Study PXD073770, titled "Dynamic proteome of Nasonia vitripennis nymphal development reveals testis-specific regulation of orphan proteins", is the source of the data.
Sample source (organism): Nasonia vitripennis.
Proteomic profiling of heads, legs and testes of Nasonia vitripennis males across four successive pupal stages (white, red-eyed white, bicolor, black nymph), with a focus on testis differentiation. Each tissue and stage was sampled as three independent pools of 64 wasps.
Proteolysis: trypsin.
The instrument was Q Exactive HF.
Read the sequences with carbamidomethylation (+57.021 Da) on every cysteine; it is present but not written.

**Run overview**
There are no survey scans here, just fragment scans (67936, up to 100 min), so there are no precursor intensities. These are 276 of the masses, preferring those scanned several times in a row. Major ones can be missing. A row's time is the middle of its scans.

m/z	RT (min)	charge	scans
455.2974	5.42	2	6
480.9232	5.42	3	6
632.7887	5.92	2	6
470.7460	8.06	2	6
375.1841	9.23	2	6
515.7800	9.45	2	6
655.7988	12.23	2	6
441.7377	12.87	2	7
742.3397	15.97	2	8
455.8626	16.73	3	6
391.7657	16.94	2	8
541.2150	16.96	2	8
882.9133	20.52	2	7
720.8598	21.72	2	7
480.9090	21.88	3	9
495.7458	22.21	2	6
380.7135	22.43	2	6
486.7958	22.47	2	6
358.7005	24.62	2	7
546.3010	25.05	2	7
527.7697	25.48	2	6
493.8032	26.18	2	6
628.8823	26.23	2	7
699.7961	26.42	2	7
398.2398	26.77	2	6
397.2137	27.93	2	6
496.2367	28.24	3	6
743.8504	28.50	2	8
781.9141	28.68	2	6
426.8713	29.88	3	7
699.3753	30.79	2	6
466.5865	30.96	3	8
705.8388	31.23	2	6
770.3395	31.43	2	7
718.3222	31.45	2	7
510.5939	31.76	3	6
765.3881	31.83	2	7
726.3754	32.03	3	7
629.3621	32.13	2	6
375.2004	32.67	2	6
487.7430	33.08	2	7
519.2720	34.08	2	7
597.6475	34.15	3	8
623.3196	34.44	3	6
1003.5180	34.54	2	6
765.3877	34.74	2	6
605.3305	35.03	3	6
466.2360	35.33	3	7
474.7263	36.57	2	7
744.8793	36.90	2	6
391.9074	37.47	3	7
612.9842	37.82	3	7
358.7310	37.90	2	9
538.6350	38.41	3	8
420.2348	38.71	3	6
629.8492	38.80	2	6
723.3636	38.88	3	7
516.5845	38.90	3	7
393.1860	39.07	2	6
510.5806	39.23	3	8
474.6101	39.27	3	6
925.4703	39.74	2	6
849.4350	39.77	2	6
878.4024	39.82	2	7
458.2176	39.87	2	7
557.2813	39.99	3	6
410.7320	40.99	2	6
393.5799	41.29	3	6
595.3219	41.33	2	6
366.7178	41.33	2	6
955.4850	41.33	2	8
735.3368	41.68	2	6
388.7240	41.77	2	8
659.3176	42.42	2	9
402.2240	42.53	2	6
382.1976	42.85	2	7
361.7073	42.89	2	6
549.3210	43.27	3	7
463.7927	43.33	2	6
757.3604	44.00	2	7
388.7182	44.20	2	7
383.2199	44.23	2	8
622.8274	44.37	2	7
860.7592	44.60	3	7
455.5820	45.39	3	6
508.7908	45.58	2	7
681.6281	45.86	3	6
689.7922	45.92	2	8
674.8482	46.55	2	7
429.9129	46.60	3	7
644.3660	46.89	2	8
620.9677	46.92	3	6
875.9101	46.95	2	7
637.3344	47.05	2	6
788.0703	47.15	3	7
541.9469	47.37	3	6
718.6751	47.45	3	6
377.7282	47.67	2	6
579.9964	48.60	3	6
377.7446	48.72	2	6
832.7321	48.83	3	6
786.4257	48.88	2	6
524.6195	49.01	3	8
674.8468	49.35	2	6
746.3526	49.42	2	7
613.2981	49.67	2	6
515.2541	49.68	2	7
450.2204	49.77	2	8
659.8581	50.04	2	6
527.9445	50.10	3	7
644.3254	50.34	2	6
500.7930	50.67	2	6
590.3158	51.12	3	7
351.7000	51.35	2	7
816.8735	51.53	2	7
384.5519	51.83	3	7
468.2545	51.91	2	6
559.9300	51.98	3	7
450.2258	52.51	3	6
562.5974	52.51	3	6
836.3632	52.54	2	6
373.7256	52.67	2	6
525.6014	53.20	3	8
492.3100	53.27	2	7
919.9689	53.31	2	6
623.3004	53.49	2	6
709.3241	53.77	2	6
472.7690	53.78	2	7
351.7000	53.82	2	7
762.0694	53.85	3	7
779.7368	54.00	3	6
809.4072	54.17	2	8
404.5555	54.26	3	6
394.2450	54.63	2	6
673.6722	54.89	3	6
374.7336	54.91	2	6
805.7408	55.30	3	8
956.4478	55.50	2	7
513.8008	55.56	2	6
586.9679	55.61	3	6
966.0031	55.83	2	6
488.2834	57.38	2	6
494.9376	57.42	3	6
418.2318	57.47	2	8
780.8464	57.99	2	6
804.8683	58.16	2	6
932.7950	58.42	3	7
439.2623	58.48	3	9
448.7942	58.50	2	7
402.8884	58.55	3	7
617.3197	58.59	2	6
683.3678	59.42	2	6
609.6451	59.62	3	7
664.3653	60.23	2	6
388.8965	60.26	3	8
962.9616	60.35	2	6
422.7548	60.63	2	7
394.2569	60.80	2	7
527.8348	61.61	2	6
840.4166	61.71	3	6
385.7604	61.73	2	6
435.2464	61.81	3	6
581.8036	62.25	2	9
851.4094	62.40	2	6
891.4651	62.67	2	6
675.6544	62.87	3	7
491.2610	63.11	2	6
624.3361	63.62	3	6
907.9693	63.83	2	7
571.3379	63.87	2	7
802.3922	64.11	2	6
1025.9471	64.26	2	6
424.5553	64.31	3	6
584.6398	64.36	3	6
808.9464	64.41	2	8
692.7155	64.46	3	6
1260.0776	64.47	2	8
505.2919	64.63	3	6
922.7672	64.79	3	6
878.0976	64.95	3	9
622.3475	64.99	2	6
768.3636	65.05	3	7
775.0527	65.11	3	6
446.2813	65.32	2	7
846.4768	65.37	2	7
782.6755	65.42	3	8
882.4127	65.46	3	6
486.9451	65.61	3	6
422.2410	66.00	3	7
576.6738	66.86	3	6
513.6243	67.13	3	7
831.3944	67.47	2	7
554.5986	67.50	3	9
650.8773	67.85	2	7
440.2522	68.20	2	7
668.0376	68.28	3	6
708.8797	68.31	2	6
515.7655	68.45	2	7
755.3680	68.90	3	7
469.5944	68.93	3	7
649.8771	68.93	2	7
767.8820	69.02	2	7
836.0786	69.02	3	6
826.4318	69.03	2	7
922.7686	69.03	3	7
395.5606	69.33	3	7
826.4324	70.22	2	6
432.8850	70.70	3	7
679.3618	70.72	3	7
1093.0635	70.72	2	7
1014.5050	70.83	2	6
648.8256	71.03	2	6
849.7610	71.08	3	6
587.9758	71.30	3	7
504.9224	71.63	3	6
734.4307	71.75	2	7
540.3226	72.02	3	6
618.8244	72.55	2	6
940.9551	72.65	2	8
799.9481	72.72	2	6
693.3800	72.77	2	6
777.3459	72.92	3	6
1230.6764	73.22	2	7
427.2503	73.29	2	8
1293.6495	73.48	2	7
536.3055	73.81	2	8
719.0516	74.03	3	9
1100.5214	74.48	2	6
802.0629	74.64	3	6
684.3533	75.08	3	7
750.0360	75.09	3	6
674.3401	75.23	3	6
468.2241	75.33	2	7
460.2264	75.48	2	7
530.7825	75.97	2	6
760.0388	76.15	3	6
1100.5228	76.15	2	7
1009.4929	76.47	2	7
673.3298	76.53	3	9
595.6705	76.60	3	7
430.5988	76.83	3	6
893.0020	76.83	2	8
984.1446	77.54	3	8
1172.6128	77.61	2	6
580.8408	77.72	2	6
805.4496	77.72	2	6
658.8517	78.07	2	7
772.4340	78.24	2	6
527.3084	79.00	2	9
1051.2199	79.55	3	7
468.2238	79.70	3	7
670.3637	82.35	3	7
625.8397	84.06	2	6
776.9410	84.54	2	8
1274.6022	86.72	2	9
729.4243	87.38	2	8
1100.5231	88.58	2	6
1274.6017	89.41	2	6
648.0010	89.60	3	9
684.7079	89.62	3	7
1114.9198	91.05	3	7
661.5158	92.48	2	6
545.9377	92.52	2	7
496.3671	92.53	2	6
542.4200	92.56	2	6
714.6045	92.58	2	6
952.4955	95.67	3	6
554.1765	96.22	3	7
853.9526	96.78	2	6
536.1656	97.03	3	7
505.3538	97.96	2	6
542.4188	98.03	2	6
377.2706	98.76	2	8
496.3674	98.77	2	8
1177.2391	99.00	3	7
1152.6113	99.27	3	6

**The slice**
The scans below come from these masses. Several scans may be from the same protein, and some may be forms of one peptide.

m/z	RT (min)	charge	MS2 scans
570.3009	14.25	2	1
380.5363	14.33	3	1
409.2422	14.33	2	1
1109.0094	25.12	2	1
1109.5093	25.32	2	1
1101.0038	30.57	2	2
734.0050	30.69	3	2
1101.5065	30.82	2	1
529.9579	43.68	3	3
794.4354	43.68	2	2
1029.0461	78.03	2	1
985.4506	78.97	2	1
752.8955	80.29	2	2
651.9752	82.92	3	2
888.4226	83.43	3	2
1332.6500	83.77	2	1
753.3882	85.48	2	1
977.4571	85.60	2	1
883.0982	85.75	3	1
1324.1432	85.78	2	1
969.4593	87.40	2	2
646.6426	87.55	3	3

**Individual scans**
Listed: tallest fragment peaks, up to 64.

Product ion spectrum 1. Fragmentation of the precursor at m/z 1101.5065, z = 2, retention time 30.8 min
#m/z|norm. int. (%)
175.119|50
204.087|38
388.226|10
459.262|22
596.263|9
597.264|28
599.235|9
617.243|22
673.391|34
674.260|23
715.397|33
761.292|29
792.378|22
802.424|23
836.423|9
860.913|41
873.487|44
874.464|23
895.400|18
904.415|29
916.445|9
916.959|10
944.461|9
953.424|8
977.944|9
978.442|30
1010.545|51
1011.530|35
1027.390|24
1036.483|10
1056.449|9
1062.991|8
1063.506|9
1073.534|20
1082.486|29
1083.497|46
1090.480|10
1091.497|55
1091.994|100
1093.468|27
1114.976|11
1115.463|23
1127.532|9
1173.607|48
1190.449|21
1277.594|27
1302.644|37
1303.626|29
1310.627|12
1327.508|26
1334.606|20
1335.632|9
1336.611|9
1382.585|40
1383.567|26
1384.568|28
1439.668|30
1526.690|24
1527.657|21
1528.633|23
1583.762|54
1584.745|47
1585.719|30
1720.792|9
Peptide call: MNFSHGSHEYHAETIANVR with an M+2 precursor
Estimated probability: 0.99
Protein: Pyruvate kinase (A0A7M7G204)
Marked peaks: y1 at 175.12, y3 at 388.23, y4 at 459.26, b5-H2O at 599.24, b5 at 617.24, y6 at 673.39, b6 at 674.26, b7 at 761.29, y14(2+) at 792.38, y7 at 802.42, y15(2+) at 860.91, y8 at 873.49, y16-H2O(2+) at 895.40, y16(2+) at 904.42, y17(2+) at 977.94, y17(2+) M+1 at 978.44, y9 at 1010.55, b9 at 1027.39, precursor-H2O(2+) at 1091.50, precursor-NH3(2+) at 1091.99, y10 at 1173.61, b10 at 1190.45, y11 at 1302.64, b11 at 1327.51, y12 at 1439.67, y13 at 1526.69, y14 at 1583.76, y15 at 1720.79

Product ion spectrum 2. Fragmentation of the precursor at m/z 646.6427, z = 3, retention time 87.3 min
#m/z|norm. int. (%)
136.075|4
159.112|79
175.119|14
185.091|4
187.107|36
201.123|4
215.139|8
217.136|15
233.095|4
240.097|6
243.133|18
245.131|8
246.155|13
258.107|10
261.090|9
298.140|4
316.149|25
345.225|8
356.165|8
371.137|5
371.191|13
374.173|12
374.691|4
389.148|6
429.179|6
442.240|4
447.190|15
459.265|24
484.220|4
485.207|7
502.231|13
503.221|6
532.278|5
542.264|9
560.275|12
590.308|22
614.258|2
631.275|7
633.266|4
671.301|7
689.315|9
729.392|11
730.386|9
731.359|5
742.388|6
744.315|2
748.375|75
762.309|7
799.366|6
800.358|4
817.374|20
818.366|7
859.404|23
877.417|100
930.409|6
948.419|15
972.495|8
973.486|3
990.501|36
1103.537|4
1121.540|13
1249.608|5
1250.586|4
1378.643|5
Peptide call: SVEMLEQMIETGMNVAR
Estimated probability: 0.99
Protein: Pyruvate kinase (A0A7M7G204)
Marked peaks: a2 at 159.11, y1 at 175.12, b2 at 187.11, LE-CO internal at 215.14, ML-CO internal at 217.14, EM-CO internal at 233.10, EQ-H2O internal at 240.10, LE internal at 243.13, ML internal at 245.13, y2 at 246.16, EQ internal at 258.11, EM internal at 261.09, b3-H2O at 298.14, b3 at 316.15, y3 at 345.23, EML-H2O internal at 356.17, EQM-H2O internal at 371.14, LEQ internal at 371.19, EML internal at 374.17, y7(2+) at 374.69, EQM internal at 389.15, b4-H2O at 429.18, y4-NH3 at 442.24, b4 at 447.19, y4 at 459.27, MLEQ internal at 502.23, a5 at 532.28, b5-H2O at 542.26, b5 at 560.28, y5 at 590.31, b6-H2O at 671.30, b6 at 689.32, y7 at 748.38, b7-H2O at 799.37, b7 at 817.37, y8-H2O at 859.40, y8 at 877.42, b8-H2O at 930.41, b8 at 948.42, y9-H2O at 972.50, y9 at 990.50, y10-H2O at 1103.54, y10 at 1121.54, y11 at 1249.61, y12 at 1378.64

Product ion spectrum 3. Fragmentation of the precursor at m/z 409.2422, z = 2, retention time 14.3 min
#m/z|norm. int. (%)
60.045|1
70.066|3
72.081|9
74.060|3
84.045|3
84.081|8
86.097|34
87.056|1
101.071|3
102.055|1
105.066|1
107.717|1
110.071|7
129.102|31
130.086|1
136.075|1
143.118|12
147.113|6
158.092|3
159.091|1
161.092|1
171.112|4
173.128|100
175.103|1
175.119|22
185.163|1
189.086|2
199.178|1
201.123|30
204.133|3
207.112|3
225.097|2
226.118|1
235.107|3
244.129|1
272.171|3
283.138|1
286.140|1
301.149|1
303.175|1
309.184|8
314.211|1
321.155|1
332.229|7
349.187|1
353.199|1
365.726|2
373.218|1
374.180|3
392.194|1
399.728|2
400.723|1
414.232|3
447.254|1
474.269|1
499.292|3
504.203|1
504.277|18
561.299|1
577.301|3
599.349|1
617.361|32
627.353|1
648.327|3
Peptide call: SILGDKGK
Estimated probability: 0.99
Protein: Pyruvate kinase (A0A7M7G204)
Marked peaks: a1 at 60.05, imm(K-NH3) at 84.08, imm(L/I) at 86.10, y1-H2O at 129.10, y1-NH3 at 130.09, LG-CO internal at 143.12, y1 at 147.11, LG internal at 171.11, a2 at 173.13, b2 at 201.12, y2 at 204.13, y5-NH3(2+) at 244.13, LGD internal at 286.14, GDK internal at 301.15, y6(2+) at 309.18, y3 at 332.23, y7(2+) at 365.73, LGDK internal at 414.23, y4 at 447.25, y5 at 504.28, y6-H2O at 599.35, y6 at 617.36

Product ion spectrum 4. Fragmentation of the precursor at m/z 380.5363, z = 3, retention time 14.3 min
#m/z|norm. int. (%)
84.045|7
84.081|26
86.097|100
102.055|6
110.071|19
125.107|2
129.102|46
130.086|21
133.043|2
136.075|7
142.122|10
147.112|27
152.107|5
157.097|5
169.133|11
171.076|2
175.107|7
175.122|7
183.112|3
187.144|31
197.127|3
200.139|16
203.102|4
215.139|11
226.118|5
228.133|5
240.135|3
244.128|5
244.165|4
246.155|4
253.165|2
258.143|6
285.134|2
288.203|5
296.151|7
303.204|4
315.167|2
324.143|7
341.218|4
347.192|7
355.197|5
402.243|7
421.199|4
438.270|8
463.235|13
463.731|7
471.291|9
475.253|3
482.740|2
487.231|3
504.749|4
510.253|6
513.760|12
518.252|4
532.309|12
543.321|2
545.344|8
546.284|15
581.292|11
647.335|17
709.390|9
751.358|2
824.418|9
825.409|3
Peptide call: LTTDKAYAEK
Estimated probability: 0.99
Protein: Pyruvate kinase (A0A7M7G204)
Marked peaks: imm(E-H2O) at 84.05, imm(K-NH3) at 84.08, imm(L/I) at 86.10, imm(E) at 102.06, y1-H2O at 129.10, y1-NH3 at 130.09, imm(Y) at 136.08, y1 at 147.11, TT-CO internal at 175.11, a2 at 187.14, b2-H2O at 197.13, KA internal at 200.14, TT internal at 203.10, b2 at 215.14, DK internal at 244.13, y2-H2O at 258.14, DKA internal at 315.17, y3 at 347.19, y6(2+) at 355.20, y8(2+) at 463.24, y9-H2O(2+) at 504.75, y4 at 510.25, y9(2+) at 513.76, y5 at 581.29, y6 at 709.39, y7 at 824.42

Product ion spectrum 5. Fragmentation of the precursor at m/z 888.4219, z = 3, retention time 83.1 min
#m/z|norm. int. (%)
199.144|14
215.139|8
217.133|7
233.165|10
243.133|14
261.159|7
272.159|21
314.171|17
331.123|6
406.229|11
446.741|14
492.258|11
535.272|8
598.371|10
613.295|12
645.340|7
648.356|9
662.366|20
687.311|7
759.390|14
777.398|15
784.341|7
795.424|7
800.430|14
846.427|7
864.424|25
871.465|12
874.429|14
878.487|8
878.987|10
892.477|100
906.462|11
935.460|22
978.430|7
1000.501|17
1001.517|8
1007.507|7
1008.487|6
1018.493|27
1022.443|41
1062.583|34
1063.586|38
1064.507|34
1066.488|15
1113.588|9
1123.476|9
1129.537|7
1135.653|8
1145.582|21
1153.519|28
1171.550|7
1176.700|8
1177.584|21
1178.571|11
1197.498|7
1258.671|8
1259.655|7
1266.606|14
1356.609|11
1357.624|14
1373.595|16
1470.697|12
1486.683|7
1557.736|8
Peptide call: IENQQGMTNLDEIIEASDGIM(ox)VAR
Estimated probability: 0.90
Protein: Pyruvate kinase (A0A7M7G204)
Marked peaks: a2 at 215.14, b2 at 243.13, ASDG internal at 331.12, y4 at 492.26, y6-CH4SO at 598.37, b5 at 613.30, y6-NH3 at 645.34, y6 at 662.37, y7-H2O at 759.39, y7 at 777.40, y8-CH4SO at 800.43, y8 at 864.42, y9-CH4SO at 871.47, y9 at 935.46, y10-CH4SO at 1000.50, y10 at 1064.51, y11-CH4SO at 1113.59, b10 at 1129.54, y11 at 1177.58, y23-H2O(2+) at 1266.61, b12 at 1373.60, b13 at 1486.68
Further peaks fit a co-eluting peptide: VVDYTTAKEYADQLGIPFLETSAK, 3+, precursor 887.12. Ions: b2 at 199.14, b3 at 314.17, y4 at 406.23, y5 at 535.27, y6 at 648.36, y7 at 795.42, y8 at 892.48, b9 at 1007.51, y10 at 1062.58

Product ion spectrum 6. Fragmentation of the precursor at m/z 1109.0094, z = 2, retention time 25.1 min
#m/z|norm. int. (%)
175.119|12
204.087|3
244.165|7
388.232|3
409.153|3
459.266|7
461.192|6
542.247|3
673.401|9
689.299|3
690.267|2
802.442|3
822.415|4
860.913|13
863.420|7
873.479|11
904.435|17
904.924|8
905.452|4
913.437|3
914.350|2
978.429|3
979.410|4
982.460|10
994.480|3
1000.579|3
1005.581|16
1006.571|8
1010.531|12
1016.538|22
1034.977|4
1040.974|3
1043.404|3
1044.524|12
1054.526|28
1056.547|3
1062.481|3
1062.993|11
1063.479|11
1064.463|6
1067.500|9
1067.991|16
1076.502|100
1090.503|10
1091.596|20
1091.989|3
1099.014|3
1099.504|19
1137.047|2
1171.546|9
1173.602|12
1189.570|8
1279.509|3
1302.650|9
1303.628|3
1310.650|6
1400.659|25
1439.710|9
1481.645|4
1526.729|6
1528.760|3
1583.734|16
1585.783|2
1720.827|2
Peptide call: M(ox)NFSHGSHEYHAETIANVR with an M+1 precursor
Estimated probability: 0.99
Protein: Pyruvate kinase (A0A7M7G204)
Marked peaks: y1 at 175.12, y3 at 388.23, b3 at 409.15, y4 at 459.27, y6 at 673.40, b6 at 690.27, y7 at 802.44, y15(2+) at 860.91, y8 at 873.48, y16(2+) at 904.44, b8 at 914.35, y9 at 1010.53, y18(2+) at 1034.98, b9 at 1043.40, precursor-CH4SO(2+) at 1076.50, precursor-H2O(2+) at 1099.50, y10 at 1173.60, y11 at 1302.65, y12 at 1439.71, y13 at 1526.73, y14 at 1583.73, y15 at 1720.83

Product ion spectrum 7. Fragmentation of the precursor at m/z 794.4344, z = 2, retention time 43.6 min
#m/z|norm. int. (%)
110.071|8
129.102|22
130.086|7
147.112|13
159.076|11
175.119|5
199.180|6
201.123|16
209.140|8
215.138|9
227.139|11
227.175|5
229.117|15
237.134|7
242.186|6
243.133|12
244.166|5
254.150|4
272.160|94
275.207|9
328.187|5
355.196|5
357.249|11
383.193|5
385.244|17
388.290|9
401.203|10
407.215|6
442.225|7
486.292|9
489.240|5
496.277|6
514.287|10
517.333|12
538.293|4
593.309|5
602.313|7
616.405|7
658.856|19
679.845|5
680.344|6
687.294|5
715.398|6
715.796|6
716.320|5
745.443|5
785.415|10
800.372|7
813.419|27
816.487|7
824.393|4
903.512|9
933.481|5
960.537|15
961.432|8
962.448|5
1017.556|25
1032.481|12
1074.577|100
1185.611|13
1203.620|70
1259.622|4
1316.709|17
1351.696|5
Peptide call: TGLLEGGGSAEVELKK
Estimated probability: 0.99
Protein: Pyruvate kinase (A0A7M7G204)
Marked peaks: y1-H2O at 129.10, y1-NH3 at 130.09, y1 at 147.11, b2 at 159.08, LL-CO internal at 199.18, EV-CO internal at 201.12, LE-CO internal at 215.14, LL internal at 227.18, EV internal at 229.12, LK internal at 242.19, LE internal at 243.13, a3 at 244.17, b3-H2O at 254.15, b3 at 272.16, y2 at 275.21, a4 at 357.25, b4 at 385.24, y3 at 388.29, a5 at 486.29, b5-H2O at 496.28, b5 at 514.29, y4 at 517.33, y12-H2O(2+) at 593.31, y12(2+) at 602.31, y5 at 616.41, y13(2+) at 658.86, y14(2+) at 715.40, y6 at 745.44, y7 at 816.49, y8 at 903.51, y9 at 960.54, y10 at 1017.56, y11 at 1074.58, y12-H2O at 1185.61, y12 at 1203.62, y13 at 1316.71

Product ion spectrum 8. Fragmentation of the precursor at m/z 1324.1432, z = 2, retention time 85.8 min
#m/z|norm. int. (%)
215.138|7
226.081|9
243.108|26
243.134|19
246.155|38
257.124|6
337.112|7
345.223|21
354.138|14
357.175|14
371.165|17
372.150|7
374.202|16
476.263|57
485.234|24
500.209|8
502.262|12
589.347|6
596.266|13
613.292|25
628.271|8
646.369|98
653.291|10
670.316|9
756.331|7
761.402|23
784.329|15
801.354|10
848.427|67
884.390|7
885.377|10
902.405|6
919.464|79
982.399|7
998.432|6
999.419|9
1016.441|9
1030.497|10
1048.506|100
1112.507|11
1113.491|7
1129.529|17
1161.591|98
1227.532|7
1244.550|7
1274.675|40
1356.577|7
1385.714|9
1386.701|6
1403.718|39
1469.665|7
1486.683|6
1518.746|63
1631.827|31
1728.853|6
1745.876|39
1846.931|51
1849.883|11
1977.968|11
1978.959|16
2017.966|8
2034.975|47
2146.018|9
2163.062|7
Compared with scan 5, this peptide measures about 15.97 Da lighter. The peaks in common include that scan's b2, b5, b10 and b13. Shifted by that mass: that scan's y11 to 1161.59.
Peptide call: IENQQGMTNLDEIIEASDGIMVAR
Estimated probability: 0.99
Protein: Pyruvate kinase (A0A7M7G204)
Marked peaks: a2 at 215.14, NQ internal at 243.11, b2 at 243.13, y2 at 246.16, QQ internal at 257.12, y3 at 345.22, ENQ-H2O internal at 354.14, b3 at 357.18, NQQ internal at 371.17, ENQ internal at 372.15, y4 at 476.26, b4 at 485.23, ENQQ internal at 500.21, y5 at 589.35, b5-NH3 at 596.27, b5 at 613.29, y6 at 646.37, b6-NH3 at 653.29, b6 at 670.32, y7 at 761.40, b7-NH3 at 784.33, b7 at 801.35, y8 at 848.43, b8-H2O at 884.39, b8-NH3 at 885.38, b8 at 902.41, y9 at 919.46, b9-H2O at 998.43, b9-NH3 at 999.42, b9 at 1016.44, y10-H2O at 1030.50, y10 at 1048.51, b10-NH3 at 1112.51, b10 at 1129.53, y11 at 1161.59, b11-NH3 at 1227.53, b11 at 1244.55, y12 at 1274.68, b12-NH3 at 1356.58, y13-H2O at 1385.71, y13-NH3 at 1386.70, y13 at 1403.72, b13-NH3 at 1469.67, b13 at 1486.68, y14 at 1518.75, y15 at 1631.83, y16-NH3 at 1728.85, y16 at 1745.88, y17 at 1846.93, y18 at 1977.97, y18 M+1 at 1978.96, y19-NH3 at 2017.97, y19 at 2034.98, y20-NH3 at 2146.02

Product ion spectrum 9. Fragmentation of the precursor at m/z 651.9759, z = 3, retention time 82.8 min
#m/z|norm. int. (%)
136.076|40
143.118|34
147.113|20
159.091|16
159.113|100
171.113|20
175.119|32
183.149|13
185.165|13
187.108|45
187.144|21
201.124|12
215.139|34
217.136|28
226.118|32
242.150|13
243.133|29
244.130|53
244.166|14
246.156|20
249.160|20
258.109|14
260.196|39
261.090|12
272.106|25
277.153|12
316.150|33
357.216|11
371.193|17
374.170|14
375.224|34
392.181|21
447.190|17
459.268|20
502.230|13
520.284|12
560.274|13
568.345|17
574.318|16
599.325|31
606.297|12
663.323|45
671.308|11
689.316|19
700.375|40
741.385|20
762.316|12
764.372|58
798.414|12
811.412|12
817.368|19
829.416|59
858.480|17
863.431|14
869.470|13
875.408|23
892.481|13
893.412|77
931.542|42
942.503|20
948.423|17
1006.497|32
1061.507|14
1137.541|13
Relative to scan 2, the neutral mass is about 16.00 Da heavier. Shared peaks include that scan's b4, b5, b6, b7, b8, y1, y2 and y4. Moved by the same mass: scan 2's y5 to 606.30, y7 to 764.37, y8 to 893.41, y9 to 1006.50, y10 to 1137.54.
Peptide call: SVEMLEQMIETGM(ox)NVAR
Estimated probability: 0.99
Protein: Pyruvate kinase (A0A7M7G204)
Marked peaks: a2 at 159.11, y1 at 175.12, b2 at 187.11, y2 at 246.16, b3 at 316.15, LEQ internal at 371.19, b4 at 447.19, y4 at 459.27, MLEQ internal at 502.23, b5 at 560.27, y6-CH4SO at 599.33, y5 at 606.30, y6 at 663.32, b6-H2O at 671.31, b6 at 689.32, y7-CH4SO at 700.38, y7 at 764.37, b7 at 817.37, y8-CH4SO at 829.42, y8-H2O at 875.41, y8 at 893.41, y9-CH4SO at 942.50, b8 at 948.42, y9 at 1006.50, b9 at 1061.51, y10 at 1137.54

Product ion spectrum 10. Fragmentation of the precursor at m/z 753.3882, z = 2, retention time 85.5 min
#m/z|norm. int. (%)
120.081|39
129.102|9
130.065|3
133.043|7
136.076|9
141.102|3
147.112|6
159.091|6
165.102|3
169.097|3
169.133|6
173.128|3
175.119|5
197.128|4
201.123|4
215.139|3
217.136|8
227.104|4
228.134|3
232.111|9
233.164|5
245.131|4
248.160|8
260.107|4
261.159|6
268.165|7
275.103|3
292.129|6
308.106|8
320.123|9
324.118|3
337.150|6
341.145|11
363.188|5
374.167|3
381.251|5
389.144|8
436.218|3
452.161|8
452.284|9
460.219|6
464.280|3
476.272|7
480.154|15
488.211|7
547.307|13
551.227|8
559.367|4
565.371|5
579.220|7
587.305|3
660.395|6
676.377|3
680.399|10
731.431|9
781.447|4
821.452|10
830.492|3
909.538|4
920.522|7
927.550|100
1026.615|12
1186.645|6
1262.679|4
Peptide call: N(deam)GFCVPVAIALDTK
Estimated probability: 0.98
Protein: Pyruvate kinase (A0A7M7G204)
Marked peaks: imm(F) at 120.08, y1-H2O at 129.10, imm(C(cam)) at 133.04, y1 at 147.11, VP-CO internal at 169.13, VP internal at 197.13, CV-CO internal at 232.11, y2 at 248.16, CV internal at 260.11, PVA internal at 268.17, a3 at 292.13, FC internal at 308.11, b3 at 320.12, y3 at 363.19, PVAI internal at 381.25, a4 at 452.16, PVAIA internal at 452.28, y9(2+) at 464.28, y4 at 476.27, b4 at 480.15, y5 at 547.31, a5 at 551.23, PVAIAL internal at 565.37, b5 at 579.22, y6 at 660.40, y7 at 731.43, y8 at 830.49, y9-H2O at 909.54, y9 at 927.55, y10 at 1026.62, y11 at 1186.65

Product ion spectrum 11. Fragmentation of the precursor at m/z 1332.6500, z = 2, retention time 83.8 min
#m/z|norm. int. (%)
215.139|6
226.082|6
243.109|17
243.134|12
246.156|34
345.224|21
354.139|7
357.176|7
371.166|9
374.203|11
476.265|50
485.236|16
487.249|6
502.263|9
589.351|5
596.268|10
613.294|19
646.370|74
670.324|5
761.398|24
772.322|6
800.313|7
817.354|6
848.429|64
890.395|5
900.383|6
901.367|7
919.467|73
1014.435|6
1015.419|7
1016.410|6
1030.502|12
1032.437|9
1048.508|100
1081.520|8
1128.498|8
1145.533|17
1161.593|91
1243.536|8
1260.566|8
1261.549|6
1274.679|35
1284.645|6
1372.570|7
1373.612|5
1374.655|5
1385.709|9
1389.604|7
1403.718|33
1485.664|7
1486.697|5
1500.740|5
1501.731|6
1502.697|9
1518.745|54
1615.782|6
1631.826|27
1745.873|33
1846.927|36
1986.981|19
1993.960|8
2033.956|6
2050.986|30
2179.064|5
Peptide call: IENQQGM(ox)TNLDEIIEASDGIMVAR with an M+1 precursor
Estimated probability: 0.90
Protein: Pyruvate kinase (A0A7M7G204)
Marked peaks: a2 at 215.14, NQ internal at 243.11, b2 at 243.13, y2 at 246.16, y3 at 345.22, b3 at 357.18, NQQ internal at 371.17, y4 at 476.27, b4 at 485.24, y5 at 589.35, b5-NH3 at 596.27, b5 at 613.29, y6 at 646.37, b6 at 670.32, y7 at 761.40, b7-NH3 at 800.31, b7 at 817.35, y8 at 848.43, b8-H2O at 900.38, b8-NH3 at 901.37, y9 at 919.47, b9-H2O at 1014.44, b9-NH3 at 1015.42, y10-H2O at 1030.50, b9 at 1032.44, y10 at 1048.51, y20-NH3(2+) at 1081.52, b10-NH3 at 1128.50, b10 at 1145.53, y11 at 1161.59, b11-NH3 at 1243.54, b11 at 1260.57, y12 at 1274.68, b12-NH3 at 1372.57, y13-H2O at 1385.71, b12 at 1389.60, y13 at 1403.72, b13-NH3 at 1485.66, y14-H2O at 1500.74, y14-NH3 at 1501.73, b13 at 1502.70, y14 at 1518.75, b14 at 1615.78, y15 at 1631.83, y16 at 1745.87, y17 at 1846.93, y19-CH4SO at 1986.98, y18 at 1993.96, y19-NH3 at 2033.96, y19 at 2050.99, y20 at 2179.06

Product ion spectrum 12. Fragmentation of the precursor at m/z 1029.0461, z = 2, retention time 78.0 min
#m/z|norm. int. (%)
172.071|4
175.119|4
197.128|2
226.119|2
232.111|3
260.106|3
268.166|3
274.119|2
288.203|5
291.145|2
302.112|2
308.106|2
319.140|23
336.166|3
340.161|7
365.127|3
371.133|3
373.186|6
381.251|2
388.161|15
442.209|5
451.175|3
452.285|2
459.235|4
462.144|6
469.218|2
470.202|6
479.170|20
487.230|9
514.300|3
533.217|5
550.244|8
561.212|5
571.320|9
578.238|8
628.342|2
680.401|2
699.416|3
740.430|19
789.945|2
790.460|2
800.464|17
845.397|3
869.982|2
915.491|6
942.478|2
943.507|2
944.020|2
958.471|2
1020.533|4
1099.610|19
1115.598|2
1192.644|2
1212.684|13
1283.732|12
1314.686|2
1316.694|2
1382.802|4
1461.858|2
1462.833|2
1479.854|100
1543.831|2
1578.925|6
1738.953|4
Peptide call: NGFCVPVAIALDTKGPEIR
Estimated probability: 0.99
Protein: Pyruvate kinase (A0A7M7G204)
Marked peaks: b2 at 172.07, y1 at 175.12, VP internal at 197.13, CV-CO internal at 232.11, CV internal at 260.11, PVA internal at 268.17, y2 at 288.20, a3 at 291.15, b3-NH3 at 302.11, FC internal at 308.11, b3 at 319.14, GFC internal at 365.13, PVAI internal at 381.25, a4 at 451.18, PVAIA internal at 452.29, b4-NH3 at 462.14, b4 at 479.17, y4 at 514.30, a5 at 550.24, b5-NH3 at 561.21, y5 at 571.32, b5 at 578.24, y6 at 699.42, y14(2+) at 740.43, y7 at 800.46, b8 at 845.40, y16(2+) at 869.98, y8 at 915.49, y17(2+) at 943.51, precursor-NH3(2+) at 1020.53, y10 at 1099.61, y11 at 1212.68, y12 at 1283.73, y13 at 1382.80, y14-NH3 at 1462.83, y14 at 1479.85, y15 at 1578.93, y16 at 1738.95

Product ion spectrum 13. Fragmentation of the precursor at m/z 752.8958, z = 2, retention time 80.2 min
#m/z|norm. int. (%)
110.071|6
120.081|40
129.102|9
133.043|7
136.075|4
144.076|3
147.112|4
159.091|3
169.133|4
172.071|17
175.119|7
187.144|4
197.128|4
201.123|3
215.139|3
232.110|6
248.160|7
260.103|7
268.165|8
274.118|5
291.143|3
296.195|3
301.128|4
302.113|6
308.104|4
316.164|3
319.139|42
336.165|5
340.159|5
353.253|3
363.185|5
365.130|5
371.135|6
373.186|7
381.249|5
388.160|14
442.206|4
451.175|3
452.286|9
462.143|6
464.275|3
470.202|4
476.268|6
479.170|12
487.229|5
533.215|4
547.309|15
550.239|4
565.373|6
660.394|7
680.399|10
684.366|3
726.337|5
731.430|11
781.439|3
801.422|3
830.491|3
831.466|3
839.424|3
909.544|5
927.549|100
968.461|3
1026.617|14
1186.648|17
Against scan 10, the neutral mass is about 0.98 Da lighter. Shared peaks include that scan's y5, y6, y7, y8, y9, y9(2+), y10 and y11. Shifted by that mass: that scan's b3 to 319.14, b4 to 479.17.
Peptide call: NGFCVPVAIALDTK
Estimated probability: 0.99
Protein: Pyruvate kinase (A0A7M7G204)
Marked peaks: imm(F) at 120.08, y1-H2O at 129.10, imm(C(cam)) at 133.04, a2 at 144.08, y1 at 147.11, VP-CO internal at 169.13, b2 at 172.07, VP internal at 197.13, CV-CO internal at 232.11, y2 at 248.16, CV internal at 260.10, PVA internal at 268.17, a3 at 291.14, VPV internal at 296.20, b3-H2O at 301.13, b3-NH3 at 302.11, FC internal at 308.10, b3 at 319.14, y3 at 363.19, GFC internal at 365.13, PVAI internal at 381.25, a4 at 451.18, PVAIA internal at 452.29, b4-NH3 at 462.14, y9(2+) at 464.28, y4 at 476.27, b4 at 479.17, y5 at 547.31, PVAIAL internal at 565.37, y6 at 660.39, y7 at 731.43, y8 at 830.49, y9-H2O at 909.54, y9 at 927.55, y10 at 1026.62, y11 at 1186.65

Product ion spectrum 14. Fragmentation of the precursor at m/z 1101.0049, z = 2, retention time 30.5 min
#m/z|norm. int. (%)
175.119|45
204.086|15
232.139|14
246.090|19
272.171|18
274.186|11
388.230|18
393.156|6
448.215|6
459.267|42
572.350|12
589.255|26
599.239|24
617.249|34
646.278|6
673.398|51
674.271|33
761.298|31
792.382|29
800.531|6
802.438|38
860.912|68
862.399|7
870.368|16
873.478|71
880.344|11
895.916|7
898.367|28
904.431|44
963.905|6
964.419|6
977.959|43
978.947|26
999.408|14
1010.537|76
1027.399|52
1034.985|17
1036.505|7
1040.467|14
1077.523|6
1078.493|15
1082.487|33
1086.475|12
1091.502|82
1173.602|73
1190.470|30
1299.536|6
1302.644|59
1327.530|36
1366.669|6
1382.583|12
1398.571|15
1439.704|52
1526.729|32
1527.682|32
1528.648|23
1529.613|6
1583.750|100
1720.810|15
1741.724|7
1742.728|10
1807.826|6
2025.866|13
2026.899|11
Peptide call: MNFSHGSHEYHAETIANVR with an M+1 precursor
Estimated probability: 0.99
Protein: Pyruvate kinase (A0A7M7G204)
Marked peaks: y1 at 175.12, b2 at 246.09, y2 at 274.19, y3 at 388.23, b3 at 393.16, y4 at 459.27, y5 at 572.35, a5 at 589.26, b5-H2O at 599.24, b5 at 617.25, a6 at 646.28, y6 at 673.40, b6 at 674.27, b7 at 761.30, y14(2+) at 792.38, y7 at 802.44, y15(2+) at 860.91, a8 at 870.37, y8 at 873.48, b8-H2O at 880.34, y16-NH3(2+) at 895.92, b8 at 898.37, y16(2+) at 904.43, b17(2+) at 963.91, y17(2+) at 977.96, a9 at 999.41, y9 at 1010.54, b9 at 1027.40, y18(2+) at 1034.99, precursor-H2O(2+) at 1091.50, y10 at 1173.60, b10 at 1190.47, a11 at 1299.54, y11 at 1302.64, b11 at 1327.53, b12 at 1398.57, y12 at 1439.70, y13 at 1526.73, y14 at 1583.75, y15 at 1720.81, b15 at 1741.72, b15 M+1 at 1742.73, y16 at 1807.83, b18 at 2025.87

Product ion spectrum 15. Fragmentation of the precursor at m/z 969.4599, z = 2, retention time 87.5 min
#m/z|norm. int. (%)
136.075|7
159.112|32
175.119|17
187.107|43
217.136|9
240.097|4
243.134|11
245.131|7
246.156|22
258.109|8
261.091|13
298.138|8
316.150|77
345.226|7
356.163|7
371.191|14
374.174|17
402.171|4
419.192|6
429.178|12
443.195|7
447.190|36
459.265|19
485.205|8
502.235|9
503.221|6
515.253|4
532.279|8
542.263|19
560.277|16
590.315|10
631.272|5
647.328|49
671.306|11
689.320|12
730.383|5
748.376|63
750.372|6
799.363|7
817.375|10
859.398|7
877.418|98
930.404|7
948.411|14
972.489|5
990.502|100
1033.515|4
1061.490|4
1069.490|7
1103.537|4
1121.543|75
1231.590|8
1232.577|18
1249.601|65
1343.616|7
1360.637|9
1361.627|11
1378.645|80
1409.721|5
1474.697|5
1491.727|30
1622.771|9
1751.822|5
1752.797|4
The same neutral mass as scan 2, in a different charge state and at about the same time. Shared peaks include scan 2's y3, y4, y7, y8, y9, y10, y11 and y12.
Peptide call: SVEMLEQMIETGMNVAR
Estimated probability: 0.99
Protein: Pyruvate kinase (A0A7M7G204)
Marked peaks: a2 at 159.11, y1 at 175.12, b2 at 187.11, ML-CO internal at 217.14, EQ-H2O internal at 240.10, LE internal at 243.13, ML internal at 245.13, y2 at 246.16, EQ internal at 258.11, EM internal at 261.09, b3-H2O at 298.14, b3 at 316.15, y3 at 345.23, EML-H2O internal at 356.16, LEQ internal at 371.19, EML internal at 374.17, b4-H2O at 429.18, b4 at 447.19, y4 at 459.27, MLEQ internal at 502.24, a5 at 532.28, b5-H2O at 542.26, b5 at 560.28, y6 at 647.33, b6-H2O at 671.31, b6 at 689.32, y7 at 748.38, b7-H2O at 799.36, b7 at 817.38, y8 at 877.42, b8-H2O at 930.40, b8 at 948.41, y9-H2O at 972.49, y9 at 990.50, b9 at 1061.49, y10-H2O at 1103.54, y10 at 1121.54, y11-H2O at 1231.59, y11-NH3 at 1232.58, y11 at 1249.60, y12-H2O at 1360.64, y12-NH3 at 1361.63, y12 at 1378.65, y13-NH3 at 1474.70, y13 at 1491.73, y14 at 1622.77, y15 at 1751.82

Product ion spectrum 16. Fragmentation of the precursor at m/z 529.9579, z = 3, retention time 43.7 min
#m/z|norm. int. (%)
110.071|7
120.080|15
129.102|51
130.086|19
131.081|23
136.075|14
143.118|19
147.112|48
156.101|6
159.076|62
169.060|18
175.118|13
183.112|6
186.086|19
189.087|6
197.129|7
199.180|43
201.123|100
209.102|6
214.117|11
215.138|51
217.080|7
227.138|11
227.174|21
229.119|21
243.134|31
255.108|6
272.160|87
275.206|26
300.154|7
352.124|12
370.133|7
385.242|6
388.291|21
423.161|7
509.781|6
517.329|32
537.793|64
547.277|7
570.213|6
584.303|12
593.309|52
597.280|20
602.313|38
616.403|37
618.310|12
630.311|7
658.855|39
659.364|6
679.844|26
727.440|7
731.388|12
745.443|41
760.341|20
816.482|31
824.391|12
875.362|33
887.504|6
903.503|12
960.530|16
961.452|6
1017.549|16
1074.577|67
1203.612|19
Same neutral mass as scan 7, in a different charge state and at about the same time. Shared peaks include that scan's y7, y8, y9, y10, y11, y12, y12(2+) and y13(2+).
Peptide call: TGLLEGGGSAEVELKK
Estimated probability: 0.99
Protein: Pyruvate kinase (A0A7M7G204)
Marked peaks: y1-H2O at 129.10, y1-NH3 at 130.09, a2 at 131.08, y1 at 147.11, b2 at 159.08, LL-CO internal at 199.18, EV-CO internal at 201.12, LE-CO internal at 215.14, LL internal at 227.17, EV internal at 229.12, LE internal at 243.13, b3 at 272.16, y2 at 275.21, LEG internal at 300.15, b4 at 385.24, y3 at 388.29, y4 at 517.33, y11(2+) at 537.79, y12-H2O(2+) at 593.31, y12(2+) at 602.31, y5 at 616.40, y13(2+) at 658.86, y6-H2O at 727.44, y6 at 745.44, y7 at 816.48, y8 at 903.50, y9 at 960.53, y10 at 1017.55, y11 at 1074.58, y12 at 1203.61

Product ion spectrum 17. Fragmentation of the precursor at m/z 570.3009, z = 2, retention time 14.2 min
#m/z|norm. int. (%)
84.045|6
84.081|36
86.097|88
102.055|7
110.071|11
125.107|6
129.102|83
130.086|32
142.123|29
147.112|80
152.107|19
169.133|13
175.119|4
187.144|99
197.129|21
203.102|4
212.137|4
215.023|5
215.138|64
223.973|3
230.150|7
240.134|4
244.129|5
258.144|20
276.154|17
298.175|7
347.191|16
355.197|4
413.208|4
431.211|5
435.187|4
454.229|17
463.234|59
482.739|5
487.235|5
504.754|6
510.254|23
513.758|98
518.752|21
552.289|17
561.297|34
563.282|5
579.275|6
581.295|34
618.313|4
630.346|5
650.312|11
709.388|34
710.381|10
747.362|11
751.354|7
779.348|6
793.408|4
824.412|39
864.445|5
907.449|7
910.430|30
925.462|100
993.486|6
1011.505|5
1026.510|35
Same neutral mass as scan 4, at another charge and at about the same time. Shared peaks include that scan's y3, y4, y5, y6, y6(2+), y7, y8(2+) and y9(2+).
Peptide call: LTTDKAYAEK
Estimated probability: 0.99
Protein: Pyruvate kinase (A0A7M7G204)
Marked peaks: imm(E-H2O) at 84.05, imm(K-NH3) at 84.08, imm(L/I) at 86.10, imm(E) at 102.06, y1-H2O at 129.10, y1-NH3 at 130.09, y1 at 147.11, a2 at 187.14, b2-H2O at 197.13, TT internal at 203.10, b2 at 215.14, DK internal at 244.13, y2-H2O at 258.14, y2 at 276.15, b3-H2O at 298.18, y3 at 347.19, y6(2+) at 355.20, b4 at 431.21, AYAE internal at 435.19, y8-H2O(2+) at 454.23, y8(2+) at 463.23, y9-H2O(2+) at 504.75, y4 at 510.25, y9(2+) at 513.76, precursor-H2O(2+) at 561.30, y5-H2O at 563.28, y5 at 581.30, b6 at 630.35, y6 at 709.39, b7 at 793.41, y7 at 824.41, b8 at 864.45, y8-H2O at 907.45, y8 at 925.46, b9 at 993.49, y9 at 1026.51

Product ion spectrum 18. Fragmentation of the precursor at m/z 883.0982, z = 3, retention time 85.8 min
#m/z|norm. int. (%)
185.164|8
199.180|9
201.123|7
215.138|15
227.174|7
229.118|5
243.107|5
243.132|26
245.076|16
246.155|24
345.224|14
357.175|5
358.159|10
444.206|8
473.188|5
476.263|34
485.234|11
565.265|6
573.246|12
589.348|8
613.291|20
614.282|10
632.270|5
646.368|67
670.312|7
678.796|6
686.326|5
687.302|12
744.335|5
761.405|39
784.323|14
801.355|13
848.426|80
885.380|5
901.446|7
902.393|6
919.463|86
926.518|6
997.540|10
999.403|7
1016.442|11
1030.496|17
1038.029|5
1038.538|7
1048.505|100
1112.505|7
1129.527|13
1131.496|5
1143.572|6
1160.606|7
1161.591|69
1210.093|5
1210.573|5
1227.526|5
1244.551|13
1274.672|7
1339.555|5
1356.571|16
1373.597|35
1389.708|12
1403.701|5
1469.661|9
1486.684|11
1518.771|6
The same neutral mass as scan 8, at another charge and at about the same time. Recurring here: that scan's y4, y5, y6, y8, y9, y10, y11 and y12.
Peptide call: IENQQGMTNLDEIIEASDGIMVAR
Estimated probability: 0.99
Protein: Pyruvate kinase (A0A7M7G204)
Marked peaks: II-CO internal at 199.18, LD-CO internal at 201.12, a2 at 215.14, II internal at 227.17, LD internal at 229.12, NQ internal at 243.11, b2 at 243.13, DE internal at 245.08, y2 at 246.16, y3 at 345.22, b3 at 357.18, LDE internal at 358.16, TNLD internal at 444.21, y4 at 476.26, b4 at 485.23, y5 at 589.35, b5 at 613.29, y6 at 646.37, b6 at 670.31, b7-NH3 at 784.32, b7 at 801.36, y8 at 848.43, b8-NH3 at 885.38, y9-H2O at 901.45, b8 at 902.39, y9 at 919.46, b9 at 1016.44, y10-H2O at 1030.50, y10 at 1048.51, b10-NH3 at 1112.51, b10 at 1129.53, y11-H2O at 1143.57, y11 at 1161.59, b11-NH3 at 1227.53, b11 at 1244.55, y12 at 1274.67, b12-NH3 at 1356.57, b12 at 1373.60, b13-NH3 at 1469.66, b13 at 1486.68

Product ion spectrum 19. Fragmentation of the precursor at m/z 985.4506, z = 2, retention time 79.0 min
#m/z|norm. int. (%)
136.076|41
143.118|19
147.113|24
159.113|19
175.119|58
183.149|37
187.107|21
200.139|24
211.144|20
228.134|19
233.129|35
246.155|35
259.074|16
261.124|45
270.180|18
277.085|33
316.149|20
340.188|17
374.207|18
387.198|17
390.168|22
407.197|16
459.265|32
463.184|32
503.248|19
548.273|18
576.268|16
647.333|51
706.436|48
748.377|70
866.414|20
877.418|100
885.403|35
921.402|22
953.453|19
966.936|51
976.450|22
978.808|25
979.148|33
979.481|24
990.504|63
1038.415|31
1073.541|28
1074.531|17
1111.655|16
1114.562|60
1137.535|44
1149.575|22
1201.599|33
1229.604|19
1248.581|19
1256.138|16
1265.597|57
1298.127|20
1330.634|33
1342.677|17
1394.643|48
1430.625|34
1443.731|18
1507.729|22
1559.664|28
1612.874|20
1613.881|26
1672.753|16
Compared with scan 9, the neutral mass is about 15.98 Da heavier. The peaks in common include scan 9's b2, b3, y1, y2, y4 and y10. Moved by the same mass: scan 9's b5 to 576.27.
Peptide call: SVEM(ox)LEQM(ox)IETGMNVAR
Estimated probability: 0.99
Protein: Pyruvate kinase (A0A7M7G204)
Marked peaks: a2 at 159.11, y1 at 175.12, b2 at 187.11, y2 at 246.16, b3 at 316.15, EM(ox)L internal at 390.17, y4 at 459.27, b4 at 463.18, a5 at 548.27, b5 at 576.27, y6 at 647.33, y7 at 748.38, y8 at 877.42, precursor-CH4SO(2+) at 953.45, precursor-H2O(2+) at 976.45, y9 at 990.50, y10-CH4SO at 1073.54, y10 at 1137.54, y11-CH4SO at 1201.60, y11-NH3 at 1248.58, y11 at 1265.60, y12-CH4SO at 1330.63, y12 at 1394.64, y13-CH4SO at 1443.73, y13 at 1507.73

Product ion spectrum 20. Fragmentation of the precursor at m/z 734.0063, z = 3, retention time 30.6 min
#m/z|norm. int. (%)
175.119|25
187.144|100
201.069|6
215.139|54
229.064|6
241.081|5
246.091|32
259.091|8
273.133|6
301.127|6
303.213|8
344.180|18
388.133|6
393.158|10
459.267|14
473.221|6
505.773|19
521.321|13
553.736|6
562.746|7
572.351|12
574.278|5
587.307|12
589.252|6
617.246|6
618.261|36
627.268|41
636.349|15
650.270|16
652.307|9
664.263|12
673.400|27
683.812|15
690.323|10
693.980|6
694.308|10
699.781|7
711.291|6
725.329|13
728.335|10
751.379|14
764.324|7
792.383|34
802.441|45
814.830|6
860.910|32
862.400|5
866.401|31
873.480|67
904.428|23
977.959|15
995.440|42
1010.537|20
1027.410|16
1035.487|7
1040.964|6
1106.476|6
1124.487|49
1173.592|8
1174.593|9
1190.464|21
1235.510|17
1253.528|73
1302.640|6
Peptide call: MNFSHGSHEYHAETIANVR
Estimated probability: 0.99
Protein: Pyruvate kinase (A0A7M7G204)
Marked peaks: y1 at 175.12, b2-NH3 at 229.06, b2 at 246.09, YH-CO internal at 273.13, YH internal at 301.13, b3 at 393.16, y4 at 459.27, y9(2+) at 505.77, y5 at 572.35, y10(2+) at 587.31, a5 at 589.25, b5 at 617.25, y17(3+) at 652.31, b11(2+) at 664.26, y6 at 673.40, y18(3+) at 690.32, b12(2+) at 699.78, precursor-NH3(3+) at 728.34, y14(2+) at 792.38, y7 at 802.44, b14(2+) at 814.83, y15(2+) at 860.91, y8 at 873.48, y16(2+) at 904.43, y17(2+) at 977.96, y9 at 1010.54, b9 at 1027.41, y10 at 1173.59, y10 M+1 at 1174.59, b10 at 1190.46, y11 at 1302.64
Further peaks fit a co-eluting peptide: TLEEEDDDAFKR, 2+, precursor 734.33. Ions: b2 at 215.14, y2 at 303.21, b3 at 344.18, b4 at 473.22, y4 at 521.32, y5 at 636.35, y7 at 866.40, y8 at 995.44, y9 at 1124.49, y10 at 1253.53

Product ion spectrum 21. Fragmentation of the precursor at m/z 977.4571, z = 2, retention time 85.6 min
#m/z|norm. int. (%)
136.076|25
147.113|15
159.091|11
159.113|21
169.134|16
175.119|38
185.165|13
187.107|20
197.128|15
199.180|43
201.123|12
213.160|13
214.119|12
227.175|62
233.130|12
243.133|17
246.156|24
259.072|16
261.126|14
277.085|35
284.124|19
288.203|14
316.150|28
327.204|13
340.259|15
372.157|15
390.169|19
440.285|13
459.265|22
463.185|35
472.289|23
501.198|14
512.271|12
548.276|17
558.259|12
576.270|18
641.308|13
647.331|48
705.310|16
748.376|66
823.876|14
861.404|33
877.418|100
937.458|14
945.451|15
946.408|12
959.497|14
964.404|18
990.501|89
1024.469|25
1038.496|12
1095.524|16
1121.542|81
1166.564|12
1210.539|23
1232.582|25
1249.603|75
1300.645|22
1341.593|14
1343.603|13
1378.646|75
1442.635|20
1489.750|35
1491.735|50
The same neutral mass as scan 9, at another charge, but 3 min later. A modification may sit on another residue here, which would move the fragments between the two sites. Shared peaks include that scan's b2, b3, y1, y2 and y4.
Peptide call: SVEM(ox)LEQMIETGMNVAR
Estimated probability: 0.99
Protein: Pyruvate kinase (A0A7M7G204)
Marked peaks: a2 at 159.11, y1 at 175.12, b2 at 187.11, NV internal at 214.12, M(ox)L-CO internal at 233.13, LE internal at 243.13, y2 at 246.16, EM(ox)-H2O internal at 259.07, M(ox)L internal at 261.13, EM(ox) internal at 277.09, b3 at 316.15, EM(ox)L-H2O internal at 372.16, EM(ox)L internal at 390.17, y4 at 459.27, b4 at 463.19, b5-CH4SO at 512.27, a5 at 548.28, b5-H2O at 558.26, b5 at 576.27, y6 at 647.33, b6 at 705.31, y7 at 748.38, y8 at 877.42, precursor-CH4SO(2+) at 945.45, b8-H2O at 946.41, b8 at 964.40, y9 at 990.50, y10 at 1121.54, y11-NH3 at 1232.58, y11 at 1249.60, y12 at 1378.65, y13 at 1491.74
Further peaks fit a co-eluting peptide: GPELLTM(ox)WFGESEANVR, 2+, precursor 976.46. Ions: b3 at 284.12, y8 at 861.40, y11 at 1341.59, y12 at 1442.64

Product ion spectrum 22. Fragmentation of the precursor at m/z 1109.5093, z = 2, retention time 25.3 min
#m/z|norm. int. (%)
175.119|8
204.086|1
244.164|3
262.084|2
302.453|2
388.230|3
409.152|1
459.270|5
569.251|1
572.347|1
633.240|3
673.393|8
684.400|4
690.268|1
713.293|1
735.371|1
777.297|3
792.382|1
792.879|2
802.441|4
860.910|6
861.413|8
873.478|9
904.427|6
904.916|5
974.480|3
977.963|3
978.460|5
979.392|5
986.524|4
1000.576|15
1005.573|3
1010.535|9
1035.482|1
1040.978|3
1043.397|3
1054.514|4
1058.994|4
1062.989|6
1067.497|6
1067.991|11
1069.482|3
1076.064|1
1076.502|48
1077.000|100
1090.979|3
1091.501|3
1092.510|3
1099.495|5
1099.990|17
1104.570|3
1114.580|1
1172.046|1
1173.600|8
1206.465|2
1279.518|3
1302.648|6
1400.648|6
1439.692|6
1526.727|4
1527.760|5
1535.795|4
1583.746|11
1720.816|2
Peptide call: M(ox)NFSHGSHEYHAETIANVR with an M+2 precursor
Estimated probability: 0.99
Protein: Pyruvate kinase (A0A7M7G204)
Marked peaks: y1 at 175.12, b2 at 262.08, y3 at 388.23, b3 at 409.15, y4 at 459.27, y5 at 572.35, b5 at 633.24, y6 at 673.39, b6 at 690.27, b7 at 777.30, y14(2+) at 792.38, y14(2+) M+1 at 792.88, y7 at 802.44, y15(2+) at 860.91, y15(2+) M+1 at 861.41, y8 at 873.48, y16(2+) at 904.43, y17(2+) at 977.96, y17(2+) M+1 at 978.46, y9 at 1010.54, b9 at 1043.40, precursor-CH4SO(2+) at 1076.50, precursor-CH4SO(2+) M+1 at 1077.00, precursor-H2O(2+) at 1099.50, precursor-NH3(2+) at 1099.99, y10 at 1173.60, b10 at 1206.47, b11-CH4SO at 1279.52, y11 at 1302.65, y12 at 1439.69, y13 at 1526.73, y14 at 1583.75, y15 at 1720.82

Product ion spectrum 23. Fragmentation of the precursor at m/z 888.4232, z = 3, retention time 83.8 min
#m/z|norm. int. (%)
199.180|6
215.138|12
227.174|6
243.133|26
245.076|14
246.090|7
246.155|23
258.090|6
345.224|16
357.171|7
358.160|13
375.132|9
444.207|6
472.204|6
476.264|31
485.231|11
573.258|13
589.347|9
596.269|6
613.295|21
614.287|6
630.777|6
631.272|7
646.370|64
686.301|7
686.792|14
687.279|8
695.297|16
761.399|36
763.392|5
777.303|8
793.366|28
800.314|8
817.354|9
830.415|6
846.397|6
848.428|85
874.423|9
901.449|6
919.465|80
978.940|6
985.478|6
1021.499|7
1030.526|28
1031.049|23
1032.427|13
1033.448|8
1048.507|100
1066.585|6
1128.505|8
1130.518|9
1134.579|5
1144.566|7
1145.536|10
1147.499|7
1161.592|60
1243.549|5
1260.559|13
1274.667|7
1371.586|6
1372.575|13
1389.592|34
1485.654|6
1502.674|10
Relative to scan 18, this peptide measures about 15.97 Da heavier. The peaks in common include scan 18's y4, y5, y6, y8, y9, y10, y11 and y12. Moved by the same mass: scan 18's b9 to 1032.43, b12 to 1389.59, b13 to 1502.67.
Peptide call: IENQQGM(ox)TNLDEIIEASDGIMVAR
Estimated probability: 0.99
Protein: Pyruvate kinase (A0A7M7G204)
Marked peaks: II-CO internal at 199.18, a2 at 215.14, II internal at 227.17, b2 at 243.13, DE internal at 245.08, y2 at 246.16, y3 at 345.22, b3 at 357.17, LDE internal at 358.16, TNLD internal at 444.21, NLDE internal at 472.20, y4 at 476.26, b4 at 485.23, y5 at 589.35, b5-NH3 at 596.27, b5 at 613.30, y6 at 646.37, y7 at 761.40, b7-NH3 at 800.31, b7 at 817.35, y8-H2O at 830.42, y8 at 848.43, y9-H2O at 901.45, y9 at 919.47, b9 at 1032.43, y10 at 1048.51, b10-NH3 at 1128.51, y11-NH3 at 1144.57, b10 at 1145.54, y11 at 1161.59, b11 at 1260.56, y12 at 1274.67, b12-H2O at 1371.59, b12-NH3 at 1372.58, b12 at 1389.59, b13-NH3 at 1485.65, b13 at 1502.67

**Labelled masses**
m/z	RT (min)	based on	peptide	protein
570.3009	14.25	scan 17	LTTDKAYAEK	Pyruvate kinase (A0A7M7G204)
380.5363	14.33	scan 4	LTTDKAYAEK	Pyruvate kinase (A0A7M7G204)
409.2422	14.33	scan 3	SILGDKGK	Pyruvate kinase (A0A7M7G204)
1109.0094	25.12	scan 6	M(ox)NFSHGSHEYHAETIANVR with an M+1 precursor	Pyruvate kinase (A0A7M7G204)
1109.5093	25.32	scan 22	M(ox)NFSHGSHEYHAETIANVR with an M+2 precursor	Pyruvate kinase (A0A7M7G204)
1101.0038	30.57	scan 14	MNFSHGSHEYHAETIANVR with an M+1 precursor	Pyruvate kinase (A0A7M7G204)
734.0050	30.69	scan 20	MNFSHGSHEYHAETIANVR	Pyruvate kinase (A0A7M7G204)
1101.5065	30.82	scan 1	MNFSHGSHEYHAETIANVR with an M+2 precursor	Pyruvate kinase (A0A7M7G204)
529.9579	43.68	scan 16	TGLLEGGGSAEVELKK	Pyruvate kinase (A0A7M7G204)
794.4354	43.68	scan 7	TGLLEGGGSAEVELKK	Pyruvate kinase (A0A7M7G204)
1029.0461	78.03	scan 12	NGFCVPVAIALDTKGPEIR	Pyruvate kinase (A0A7M7G204)
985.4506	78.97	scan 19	SVEM(ox)LEQM(ox)IETGMNVAR	Pyruvate kinase (A0A7M7G204)
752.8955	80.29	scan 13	NGFCVPVAIALDTK	Pyruvate kinase (A0A7M7G204)
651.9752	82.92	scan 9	SVEMLEQMIETGM(ox)NVAR	Pyruvate kinase (A0A7M7G204)
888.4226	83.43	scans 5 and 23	IENQQGM(ox)TNLDEIIEASDGIMVAR	Pyruvate kinase (A0A7M7G204)
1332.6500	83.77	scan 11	IENQQGM(ox)TNLDEIIEASDGIMVAR with an M+1 precursor	Pyruvate kinase (A0A7M7G204)
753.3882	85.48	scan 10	N(deam)GFCVPVAIALDTK	Pyruvate kinase (A0A7M7G204)
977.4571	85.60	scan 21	SVEM(ox)LEQMIETGMNVAR	Pyruvate kinase (A0A7M7G204)
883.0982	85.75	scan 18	IENQQGMTNLDEIIEASDGIMVAR	Pyruvate kinase (A0A7M7G204)
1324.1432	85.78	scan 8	IENQQGMTNLDEIIEASDGIMVAR	Pyruvate kinase (A0A7M7G204)
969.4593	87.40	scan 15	SVEMLEQMIETGMNVAR	Pyruvate kinase (A0A7M7G204)
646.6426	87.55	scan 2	SVEMLEQMIETGMNVAR	Pyruvate kinase (A0A7M7G204)

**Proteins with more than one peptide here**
- Scans 1, 2, 3, 4, 5, 6, 7, 8, 9, 10, 11, 12, 13, 14, 15, 16, 17, 18, 19, 20, 21, 22 and 23: 8 peptides of Pyruvate kinase (A0A7M7G204). These scans cover residues 105-140, 150-184, 190-199, 304-311 and 319-342 of its 579 residues.